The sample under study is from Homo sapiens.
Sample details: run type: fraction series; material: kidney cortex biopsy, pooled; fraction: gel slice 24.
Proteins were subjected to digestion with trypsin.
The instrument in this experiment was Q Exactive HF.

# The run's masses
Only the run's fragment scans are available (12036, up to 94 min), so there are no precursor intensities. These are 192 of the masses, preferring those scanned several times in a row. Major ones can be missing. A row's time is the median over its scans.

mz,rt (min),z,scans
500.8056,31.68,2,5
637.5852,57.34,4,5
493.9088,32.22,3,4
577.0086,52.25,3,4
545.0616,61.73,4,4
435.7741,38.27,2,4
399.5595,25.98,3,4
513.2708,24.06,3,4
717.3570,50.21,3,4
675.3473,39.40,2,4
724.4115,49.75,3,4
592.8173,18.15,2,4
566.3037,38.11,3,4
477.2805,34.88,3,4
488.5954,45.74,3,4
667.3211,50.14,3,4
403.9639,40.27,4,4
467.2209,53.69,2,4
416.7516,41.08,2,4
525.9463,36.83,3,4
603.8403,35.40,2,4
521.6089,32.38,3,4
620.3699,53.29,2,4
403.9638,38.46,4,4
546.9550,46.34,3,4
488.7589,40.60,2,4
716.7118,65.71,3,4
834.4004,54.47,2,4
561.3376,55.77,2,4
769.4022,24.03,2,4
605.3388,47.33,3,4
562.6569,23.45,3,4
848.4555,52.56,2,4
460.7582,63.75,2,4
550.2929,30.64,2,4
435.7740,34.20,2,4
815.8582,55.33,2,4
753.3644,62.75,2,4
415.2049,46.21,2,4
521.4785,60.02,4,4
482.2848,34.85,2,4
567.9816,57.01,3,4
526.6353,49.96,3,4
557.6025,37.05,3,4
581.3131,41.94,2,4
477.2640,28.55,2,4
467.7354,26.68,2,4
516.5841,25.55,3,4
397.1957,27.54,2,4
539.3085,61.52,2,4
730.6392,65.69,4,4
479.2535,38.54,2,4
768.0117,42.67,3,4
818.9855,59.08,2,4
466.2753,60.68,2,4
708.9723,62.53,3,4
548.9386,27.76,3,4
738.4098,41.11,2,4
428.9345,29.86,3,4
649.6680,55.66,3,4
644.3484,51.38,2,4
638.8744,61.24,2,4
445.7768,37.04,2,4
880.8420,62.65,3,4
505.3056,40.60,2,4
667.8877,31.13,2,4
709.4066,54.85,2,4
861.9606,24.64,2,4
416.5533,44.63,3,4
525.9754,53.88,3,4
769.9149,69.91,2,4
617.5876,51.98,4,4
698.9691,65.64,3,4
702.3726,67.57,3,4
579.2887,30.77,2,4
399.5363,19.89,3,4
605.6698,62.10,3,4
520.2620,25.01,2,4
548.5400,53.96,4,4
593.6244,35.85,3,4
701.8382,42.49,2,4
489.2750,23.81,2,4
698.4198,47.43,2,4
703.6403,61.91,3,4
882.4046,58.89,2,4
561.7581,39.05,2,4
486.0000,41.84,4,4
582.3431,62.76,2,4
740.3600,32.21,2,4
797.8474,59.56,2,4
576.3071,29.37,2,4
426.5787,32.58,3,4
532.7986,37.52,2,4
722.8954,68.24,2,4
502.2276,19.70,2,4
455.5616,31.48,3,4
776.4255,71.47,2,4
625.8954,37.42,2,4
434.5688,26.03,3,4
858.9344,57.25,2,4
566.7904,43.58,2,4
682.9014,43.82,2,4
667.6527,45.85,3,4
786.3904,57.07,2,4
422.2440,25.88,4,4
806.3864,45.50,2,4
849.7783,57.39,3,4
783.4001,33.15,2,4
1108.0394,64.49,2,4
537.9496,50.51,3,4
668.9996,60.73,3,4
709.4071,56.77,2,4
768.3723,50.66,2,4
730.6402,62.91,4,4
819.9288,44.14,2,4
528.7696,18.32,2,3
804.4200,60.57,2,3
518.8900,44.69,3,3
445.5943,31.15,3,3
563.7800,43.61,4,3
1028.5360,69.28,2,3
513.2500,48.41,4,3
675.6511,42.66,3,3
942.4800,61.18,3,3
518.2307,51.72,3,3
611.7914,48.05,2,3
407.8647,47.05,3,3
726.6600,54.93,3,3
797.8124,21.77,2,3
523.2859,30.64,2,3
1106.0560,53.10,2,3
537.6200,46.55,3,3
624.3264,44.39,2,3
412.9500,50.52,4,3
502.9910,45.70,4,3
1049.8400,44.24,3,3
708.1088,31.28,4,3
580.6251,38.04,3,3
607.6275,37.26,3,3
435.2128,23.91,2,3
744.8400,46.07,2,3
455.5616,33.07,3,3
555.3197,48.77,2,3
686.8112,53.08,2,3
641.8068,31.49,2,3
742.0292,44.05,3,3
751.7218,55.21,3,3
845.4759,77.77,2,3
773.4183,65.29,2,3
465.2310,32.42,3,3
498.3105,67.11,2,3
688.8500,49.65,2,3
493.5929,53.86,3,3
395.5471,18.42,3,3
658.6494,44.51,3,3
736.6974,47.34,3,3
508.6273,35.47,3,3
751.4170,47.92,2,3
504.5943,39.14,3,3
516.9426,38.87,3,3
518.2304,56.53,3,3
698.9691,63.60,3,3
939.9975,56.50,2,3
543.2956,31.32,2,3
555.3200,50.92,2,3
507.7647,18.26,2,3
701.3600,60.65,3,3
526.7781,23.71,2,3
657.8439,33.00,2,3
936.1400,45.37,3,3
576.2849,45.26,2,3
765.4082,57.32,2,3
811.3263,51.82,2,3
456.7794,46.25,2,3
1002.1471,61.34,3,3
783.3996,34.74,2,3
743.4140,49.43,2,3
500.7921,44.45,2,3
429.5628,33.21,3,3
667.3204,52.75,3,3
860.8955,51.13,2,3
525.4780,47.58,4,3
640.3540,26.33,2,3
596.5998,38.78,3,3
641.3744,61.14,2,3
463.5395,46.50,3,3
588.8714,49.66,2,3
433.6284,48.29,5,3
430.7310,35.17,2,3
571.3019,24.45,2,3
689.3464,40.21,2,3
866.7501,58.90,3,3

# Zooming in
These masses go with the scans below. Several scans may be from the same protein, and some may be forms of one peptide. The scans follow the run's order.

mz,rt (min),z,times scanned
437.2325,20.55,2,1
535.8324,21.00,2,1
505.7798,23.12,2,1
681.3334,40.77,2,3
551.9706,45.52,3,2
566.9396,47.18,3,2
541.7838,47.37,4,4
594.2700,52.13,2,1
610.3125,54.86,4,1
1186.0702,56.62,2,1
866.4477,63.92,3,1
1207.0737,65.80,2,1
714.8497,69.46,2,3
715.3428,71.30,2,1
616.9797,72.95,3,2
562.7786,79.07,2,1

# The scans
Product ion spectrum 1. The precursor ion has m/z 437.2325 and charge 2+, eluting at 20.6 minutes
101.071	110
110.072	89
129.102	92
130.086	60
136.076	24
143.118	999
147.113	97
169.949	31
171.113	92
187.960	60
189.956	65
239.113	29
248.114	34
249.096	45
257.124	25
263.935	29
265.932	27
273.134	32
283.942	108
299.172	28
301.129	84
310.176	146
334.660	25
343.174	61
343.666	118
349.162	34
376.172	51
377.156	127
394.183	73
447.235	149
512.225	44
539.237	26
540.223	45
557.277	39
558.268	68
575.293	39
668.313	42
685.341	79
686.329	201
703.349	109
Sequence: GIQQHYK
Estimated probability: 99%
Close rivals: n/a
Source protein: LYR motif-containing protein 9 (LYRM9, A8MSI8)
Peak identities: 101.071 imm Q; 110.072 imm H; 129.102 y1-H2O; 130.086 y1-NH3; 136.076 imm Y; 143.118 a2; 147.113 y1; 171.113 b2; 257.124 internal QQ; 273.134 internal HY-CO; 299.172 b3; 301.129 internal HY; 310.176 y2; 343.666 y5-NH3++; 394.183 internal QQH; 447.235 y3; 558.268 y4-NH3; 575.293 y4; 686.329 y5-NH3; 703.349 y5

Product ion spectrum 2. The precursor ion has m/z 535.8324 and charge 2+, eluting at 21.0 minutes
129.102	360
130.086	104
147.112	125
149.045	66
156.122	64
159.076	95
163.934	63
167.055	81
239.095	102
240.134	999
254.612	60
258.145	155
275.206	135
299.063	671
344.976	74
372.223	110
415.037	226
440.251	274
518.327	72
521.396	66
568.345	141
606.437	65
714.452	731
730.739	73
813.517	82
Sequence: ASVVPVKDKK
Estimated probability: 99%
Close rivals: n/a
Source protein: a variant or close relative of ATP synthase F(0) complex subunit f, mitochondrial (ATP5MF, P56134)
Peak identities: 129.102 y1-H2O; 130.086 y1-NH3; 147.112 y1; 159.076 b2; 240.134 b3-H2O; 258.145 b3; 275.206 y2; 372.223 y3-H2O; 440.251 internal PVKD; 518.327 y4; 568.345 internal PVKDK; 714.452 y6; 813.517 y7

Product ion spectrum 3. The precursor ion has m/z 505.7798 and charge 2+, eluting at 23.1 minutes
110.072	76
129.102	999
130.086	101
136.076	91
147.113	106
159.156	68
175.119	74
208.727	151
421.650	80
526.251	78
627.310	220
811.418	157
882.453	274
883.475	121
Sequence: KAAITSYEK
Estimated probability: 99%
Close rivals: n/a
Source protein: High affinity immunoglobulin epsilon receptor subunit gamma (FCER1G, P30273)
Peak identities: 129.102 y1-H2O; 130.086 y1-NH3; 136.076 imm Y; 147.113 y1; 526.251 y4; 811.418 y7; 882.453 y8

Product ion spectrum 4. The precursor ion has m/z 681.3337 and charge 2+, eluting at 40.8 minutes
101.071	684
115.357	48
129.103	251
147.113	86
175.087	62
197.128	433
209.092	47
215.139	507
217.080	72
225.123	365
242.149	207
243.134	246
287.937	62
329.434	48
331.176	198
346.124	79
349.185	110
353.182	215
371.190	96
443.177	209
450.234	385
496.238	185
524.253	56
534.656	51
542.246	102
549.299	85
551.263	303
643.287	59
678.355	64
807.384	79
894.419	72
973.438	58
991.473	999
Sequence: ELQPSEEVTW[Oxidation]K
Estimated probability: 90%
Close rivals: n/a
Source protein: NADH dehydrogenase [ubiquinone] 1 beta subcomplex subunit 1 (NDUFB1, O75438)
Peak identities: 101.071 imm Q; 129.103 y1-H2O; 147.113 y1; 215.139 a2; 217.080 internal SE; 225.123 b2-H2O; 242.149 internal LQ; 243.134 b2; 331.176 y2-H2O; 346.124 internal SEE; 349.185 y2; 353.182 b3-H2O; 371.190 b3; 443.177 internal PSEE; 450.234 y3; 496.238 y8++; 542.246 internal PSEEV; 549.299 y4; 551.263 y9-H2O++; 807.384 y6; 894.419 y7; 991.473 y8

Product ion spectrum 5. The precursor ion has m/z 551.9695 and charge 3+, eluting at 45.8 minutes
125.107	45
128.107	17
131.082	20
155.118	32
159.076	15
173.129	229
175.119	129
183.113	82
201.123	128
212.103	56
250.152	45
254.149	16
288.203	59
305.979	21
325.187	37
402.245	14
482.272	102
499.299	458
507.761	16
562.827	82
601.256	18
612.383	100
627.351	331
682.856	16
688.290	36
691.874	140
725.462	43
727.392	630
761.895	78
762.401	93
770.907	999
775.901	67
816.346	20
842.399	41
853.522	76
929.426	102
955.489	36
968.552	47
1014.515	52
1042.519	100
Sequence: LSAEERDQLLPNLR
Estimated probability: 99%
Close rivals: n/a
Source protein: Pterin-4-alpha-carbinolamine dehydratase (PCBD1, P61457)
Peak identities: 131.082 internal SA-CO; 159.076 internal SA; 173.129 a2; 175.119 y1; 183.113 b2-H2O; 201.123 b2; 212.103 internal PN; 250.152 y4++; 254.149 b3-H2O; 288.203 y2; 325.187 internal LPN; 402.245 y3; 482.272 y4-NH3; 499.299 y4; 562.827 y9++; 612.383 y5; 627.351 y10++; 691.874 y11++; 725.462 y6; 727.392 y12++; 761.895 y13-H2O++; 762.401 y13-NH3++; 770.907 y13++; 853.522 y7; 929.426 b8; 968.552 y8; 1014.515 a9; 1042.519 b9

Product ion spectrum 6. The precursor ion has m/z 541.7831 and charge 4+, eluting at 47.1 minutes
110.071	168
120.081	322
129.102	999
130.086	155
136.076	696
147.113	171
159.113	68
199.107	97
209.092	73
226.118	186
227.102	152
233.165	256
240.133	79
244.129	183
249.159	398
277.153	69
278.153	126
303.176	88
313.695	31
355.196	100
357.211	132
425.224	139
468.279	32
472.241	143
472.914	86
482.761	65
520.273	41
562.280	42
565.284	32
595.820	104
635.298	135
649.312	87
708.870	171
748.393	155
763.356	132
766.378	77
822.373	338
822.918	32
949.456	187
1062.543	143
Sequence: LYDKIDPEKLSVNSHFMK
Estimated probability: 99%
Close rivals: n/a
Source protein: Acyl carrier protein, mitochondrial (NDUFAB1, O14561)
Peak identities: 110.071 imm H; 120.081 imm F; 129.102 y1-H2O; 130.086 y1-NH3; 136.076 imm Y; 147.113 y1; 199.107 internal PE-CO; 209.092 internal PE-H2O; 227.102 internal PE; 244.129 internal DK; 249.159 a2; 277.153 b2; 278.153 y2; 355.196 internal PEK; 357.211 internal DKI; 425.224 y3; 468.279 internal PEKL; 472.241 internal DKID; 472.914 y12+++; 520.273 b4; 562.280 y4; 595.820 y10++; 649.312 y5; 708.870 y12++; 748.393 b6; 763.356 y6; 766.378 y13++; 822.918 y14++; 949.456 y8; 1062.543 y9

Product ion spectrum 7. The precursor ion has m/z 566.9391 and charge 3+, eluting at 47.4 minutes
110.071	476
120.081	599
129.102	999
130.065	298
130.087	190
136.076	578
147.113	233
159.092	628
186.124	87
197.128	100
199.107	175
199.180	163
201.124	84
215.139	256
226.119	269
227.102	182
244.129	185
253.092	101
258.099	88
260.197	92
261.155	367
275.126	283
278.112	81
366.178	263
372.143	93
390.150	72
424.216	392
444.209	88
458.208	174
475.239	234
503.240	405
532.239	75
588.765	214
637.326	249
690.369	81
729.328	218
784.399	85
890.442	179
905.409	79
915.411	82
Sequence: LDHHPEWFNVYNK
Estimated probability: 99%
Close rivals: n/a
Source protein: Pterin-4-alpha-carbinolamine dehydratase (PCBD1, P61457)
Peak identities: 110.071 imm H; 120.081 imm F; 129.102 y1-H2O; 130.087 y1-NH3; 136.076 imm Y; 147.113 y1; 159.092 imm W; 199.107 internal PE-CO; 201.124 a2; 227.102 internal PE; 244.129 y2-NH3; 253.092 internal DH; 261.155 y2; 275.126 internal HH; 278.112 internal YN; 366.178 b3; 390.150 internal DHH; 424.216 y3; 458.208 b7++; 475.239 a4; 503.240 b4; 588.765 b9++; 637.326 y5; 729.328 b6; 784.399 y6; 915.411 b7

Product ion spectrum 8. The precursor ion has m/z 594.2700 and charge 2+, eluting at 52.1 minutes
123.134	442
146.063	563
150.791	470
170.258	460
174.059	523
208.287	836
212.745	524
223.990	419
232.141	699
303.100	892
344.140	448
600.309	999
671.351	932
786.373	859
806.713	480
Sequence: [Acetyl]-MEVDAPGVDGR
Estimated probability: 99%
Close rivals: n/a
Source protein: Sarcoplasmic/endoplasmic reticulum calcium ATPase regulator ARLN (ARLN, Q8WVX3)
Peak identities: 146.063 a1; 174.059 b1; 232.141 y2; 303.100 b2; 600.309 y6; 671.351 y7; 786.373 y8

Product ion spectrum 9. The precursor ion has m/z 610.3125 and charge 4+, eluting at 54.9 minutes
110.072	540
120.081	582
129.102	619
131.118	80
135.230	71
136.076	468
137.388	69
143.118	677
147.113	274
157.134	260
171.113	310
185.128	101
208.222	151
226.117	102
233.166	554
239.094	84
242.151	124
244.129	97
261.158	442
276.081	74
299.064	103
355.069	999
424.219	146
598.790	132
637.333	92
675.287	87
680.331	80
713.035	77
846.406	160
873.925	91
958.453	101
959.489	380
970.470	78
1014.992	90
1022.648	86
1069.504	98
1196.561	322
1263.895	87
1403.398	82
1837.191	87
Against scan 7, this peptide measures about 739.43 Da heavier. Recurring here: scan 7's y1, y2, y3 and y5.
Sequence: VALQAEKLDHHPEWFNVYNK
Estimated probability: 90%
Close rivals: n/a
Source protein: Pterin-4-alpha-carbinolamine dehydratase (PCBD1, P61457)
Peak identities: 110.072 imm H; 120.081 imm F; 129.102 y1-H2O; 136.076 imm Y; 143.118 a2; 147.113 y1; 157.134 internal AL-CO; 171.113 b2; 185.128 internal AL; 242.151 internal LQ; 244.129 y2-NH3; 261.158 y2; 424.219 y3; 598.790 y9++; 637.333 y5; 970.470 y7; 1069.504 y17-NH3++; 1196.561 y9

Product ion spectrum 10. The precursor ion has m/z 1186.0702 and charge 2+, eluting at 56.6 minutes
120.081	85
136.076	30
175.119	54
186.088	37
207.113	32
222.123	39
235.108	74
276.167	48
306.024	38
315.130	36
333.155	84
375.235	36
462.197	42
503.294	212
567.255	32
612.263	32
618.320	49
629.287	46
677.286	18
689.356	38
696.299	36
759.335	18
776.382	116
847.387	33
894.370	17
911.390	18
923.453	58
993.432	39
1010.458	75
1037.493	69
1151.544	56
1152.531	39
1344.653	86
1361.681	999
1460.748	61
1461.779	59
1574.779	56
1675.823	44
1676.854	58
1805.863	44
Sequence: YAFGQETNVPLNNFSADQVTR
Estimated probability: 99%
Close rivals: n/a
Source protein: NADH dehydrogenase [ubiquinone] 1 alpha subcomplex subunit 2 (NDUFA2, O43678)
Peak identities: 120.081 imm F; 136.076 imm Y; 175.119 y1; 186.088 internal GQ; 207.113 a2; 235.108 b2; 276.167 y2; 315.130 internal GQE; 333.155 internal FGQ; 375.235 y3; 462.197 internal FGQE; 503.294 y4; 567.255 b5; 618.320 y5; 689.356 y6; 696.299 b6; 894.370 b8-NH3; 911.390 b8; 923.453 y8; 993.432 b9-NH3; 1010.458 b9; 1037.493 y9; 1151.544 y10; 1344.653 y12-NH3; 1361.681 y12; 1460.748 y13; 1574.779 y14

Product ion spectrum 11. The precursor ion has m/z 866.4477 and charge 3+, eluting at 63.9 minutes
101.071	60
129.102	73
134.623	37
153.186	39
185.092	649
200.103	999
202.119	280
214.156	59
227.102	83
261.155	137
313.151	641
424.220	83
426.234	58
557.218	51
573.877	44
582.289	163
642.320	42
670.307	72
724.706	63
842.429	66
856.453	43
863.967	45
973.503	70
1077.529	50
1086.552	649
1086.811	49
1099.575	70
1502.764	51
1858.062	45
Sequence: [Acetyl]-AAQIPESDQIKQFKEFLGTYNK
Estimated probability: 90%
Close rivals: n/a
Source protein: Mitochondrial import inner membrane translocase subunit Tim9 (TIMM9, Q9Y5J7)
Peak identities: 101.071 imm Q; 129.102 y1-H2O; 185.092 b2; 200.103 internal AQ; 227.102 internal PE; 261.155 y2; 313.151 b3; 424.220 y3; 426.234 b4; 557.218 internal PESDQ; 582.289 y5; 670.307 internal PESDQI; 863.967 y14-NH3++; 973.503 y16++; 1077.529 b10-H2O; 1086.552 y18++; 1099.575 y9

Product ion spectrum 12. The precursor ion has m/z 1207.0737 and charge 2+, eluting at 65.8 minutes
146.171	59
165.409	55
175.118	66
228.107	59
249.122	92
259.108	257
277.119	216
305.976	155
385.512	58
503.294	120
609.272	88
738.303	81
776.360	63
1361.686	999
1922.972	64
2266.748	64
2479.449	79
Sequence: [Acetyl]-YAFGQETNVPLNNFSADQVTR
Estimated probability: 35%
Close rivals: n/a
Source protein: NADH dehydrogenase [ubiquinone] 1 alpha subcomplex subunit 2 (NDUFA2, O43678), if the peptide is right
Peak identities: 175.118 y1; 249.122 a2; 259.108 b2-H2O; 277.119 b2; 503.294 y4; 609.272 b5; 738.303 b6; 1361.686 y12

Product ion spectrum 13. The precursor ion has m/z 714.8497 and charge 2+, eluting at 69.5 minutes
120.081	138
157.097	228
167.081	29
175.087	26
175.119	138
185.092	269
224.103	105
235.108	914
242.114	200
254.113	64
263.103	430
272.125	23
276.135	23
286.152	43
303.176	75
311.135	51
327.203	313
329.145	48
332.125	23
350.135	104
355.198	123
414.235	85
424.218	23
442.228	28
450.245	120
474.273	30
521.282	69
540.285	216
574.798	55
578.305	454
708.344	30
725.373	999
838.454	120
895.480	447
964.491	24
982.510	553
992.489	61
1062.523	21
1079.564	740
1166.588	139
Sequence: DFSPSGIFGAFQR
Estimated probability: 99%
Close rivals: n/a
Source protein: ATP synthase F(0) complex subunit f, mitochondrial (ATP5MF, P56134)
Peak identities: 120.081 imm F; 157.097 internal SP-CO; 167.081 internal SP-H2O; 175.119 y1; 185.092 internal SP; 224.103 internal PSG-H2O; 235.108 a2; 242.114 internal PSG; 254.113 internal SPS-H2O; 263.103 b2; 272.125 internal SPS; 276.135 internal FQ; 286.152 y2-NH3; 303.176 y2; 329.145 internal SPSG; 332.125 b3-H2O; 350.135 b3; 355.198 internal PSGI; 450.245 y3; 521.282 y4; 540.285 y10++; 574.798 y11-H2O++; 578.305 y5; 708.344 y6-NH3; 725.373 y6; 838.454 y7; 895.480 y8; 964.491 y9-H2O; 982.510 y9; 1079.564 y10; 1166.588 y11

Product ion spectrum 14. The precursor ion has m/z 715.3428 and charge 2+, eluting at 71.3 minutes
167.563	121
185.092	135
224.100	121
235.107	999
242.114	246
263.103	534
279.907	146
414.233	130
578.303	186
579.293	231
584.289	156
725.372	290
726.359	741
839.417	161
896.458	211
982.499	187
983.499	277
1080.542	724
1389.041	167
Compared with scan 13, the neutral mass is about 0.99 Da heavier. Recurring here: scan 13's b2. Moved by the same mass: that scan's y5 to 579.293, y6 to 726.359, y8 to 896.458, y9 to 983.499, y10 to 1080.542.
Sequence: DFSPSGIFGAFQ[Deamidated]R
Estimated probability: 85%
Close rivals: n/a
Source protein: ATP synthase F(0) complex subunit f, mitochondrial (ATP5MF, P56134)
Peak identities: 185.092 internal SP; 235.107 a2; 242.114 internal PSG; 263.103 b2; 579.293 y5; 584.289 y11++; 726.359 y6; 896.458 y8; 983.499 y9; 1080.542 y10

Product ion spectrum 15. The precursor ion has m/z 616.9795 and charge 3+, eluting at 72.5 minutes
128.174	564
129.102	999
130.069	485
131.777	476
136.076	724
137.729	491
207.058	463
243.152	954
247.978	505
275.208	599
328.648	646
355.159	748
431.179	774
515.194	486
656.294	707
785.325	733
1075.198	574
Sequence: [Delta:H(2)C(2)]-LMC[Carbamidomethyl]PQEIVDYIADKK
Estimated probability: 40%
Close rivals: n/a
Source protein: Acyl carrier protein, mitochondrial (NDUFAB1, O14561), if the peptide is right
Peak identities: 129.102 y1-H2O; 136.076 imm Y; 243.152 a2; 275.208 y2; 355.159 internal PQE; 431.179 b3; 515.194 internal C[Carbamidomethyl]PQE; 656.294 b5; 785.325 b6

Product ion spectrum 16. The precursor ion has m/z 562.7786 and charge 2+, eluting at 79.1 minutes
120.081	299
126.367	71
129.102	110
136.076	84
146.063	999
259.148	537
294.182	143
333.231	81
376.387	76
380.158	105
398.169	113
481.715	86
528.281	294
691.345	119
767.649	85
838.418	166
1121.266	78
Sequence: [Acetyl]-MLFYSFFK
Estimated probability: 99%
Close rivals: n/a
Source protein: U6 snRNA-associated Sm-like protein LSm2 (LSM2, Q9Y333)
Peak identities: 120.081 imm F; 129.102 y1-H2O; 136.076 imm Y; 146.063 a1; 259.148 a2; 294.182 y2; 380.158 internal FYS-H2O; 398.169 internal FYS; 528.281 y4; 691.345 y5; 838.418 y6

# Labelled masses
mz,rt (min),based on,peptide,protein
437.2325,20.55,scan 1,GIQQHYK,LYRM9
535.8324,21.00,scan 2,ASVVPVKDKK,a variant or close relative of ATP5MF
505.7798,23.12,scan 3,KAAITSYEK,FCER1G
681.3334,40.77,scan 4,ELQPSEEVTW[Oxidation]K,NDUFB1
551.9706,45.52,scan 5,LSAEERDQLLPNLR,PCBD1
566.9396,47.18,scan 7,LDHHPEWFNVYNK,PCBD1
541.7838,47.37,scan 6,LYDKIDPEKLSVNSHFMK,NDUFAB1
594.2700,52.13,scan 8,[Acetyl]-MEVDAPGVDGR,ARLN
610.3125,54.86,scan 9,VALQAEKLDHHPEWFNVYNK,PCBD1
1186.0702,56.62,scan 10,YAFGQETNVPLNNFSADQVTR,NDUFA2
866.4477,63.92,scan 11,[Acetyl]-AAQIPESDQIKQFKEFLGTYNK,TIMM9
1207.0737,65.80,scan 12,[Acetyl]-YAFGQETNVPLNNFSADQVTR (only a guess),"NDUFA2, if the peptide is right"
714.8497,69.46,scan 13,DFSPSGIFGAFQR,ATP5MF
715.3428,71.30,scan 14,DFSPSGIFGAFQ[Deamidated]R,ATP5MF
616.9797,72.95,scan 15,[Delta:H(2)C(2)]-LMC[Carbamidomethyl]PQEIVDYIADKK (only a guess),"NDUFAB1, if the peptide is right"
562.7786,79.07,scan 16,[Acetyl]-MLFYSFFK,LSM2

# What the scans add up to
- Scans 2, 13 and 14: 2 peptides of ATP synthase F(0) complex subunit f, mitochondrial (ATP5MF, P56134) or of its close relatives.
- Scans 5, 7 and 9: 3 peptides of Pterin-4-alpha-carbinolamine dehydratase (PCBD1, P61457). These scans cover residues 8-21 and 53-72 of its 104 residues.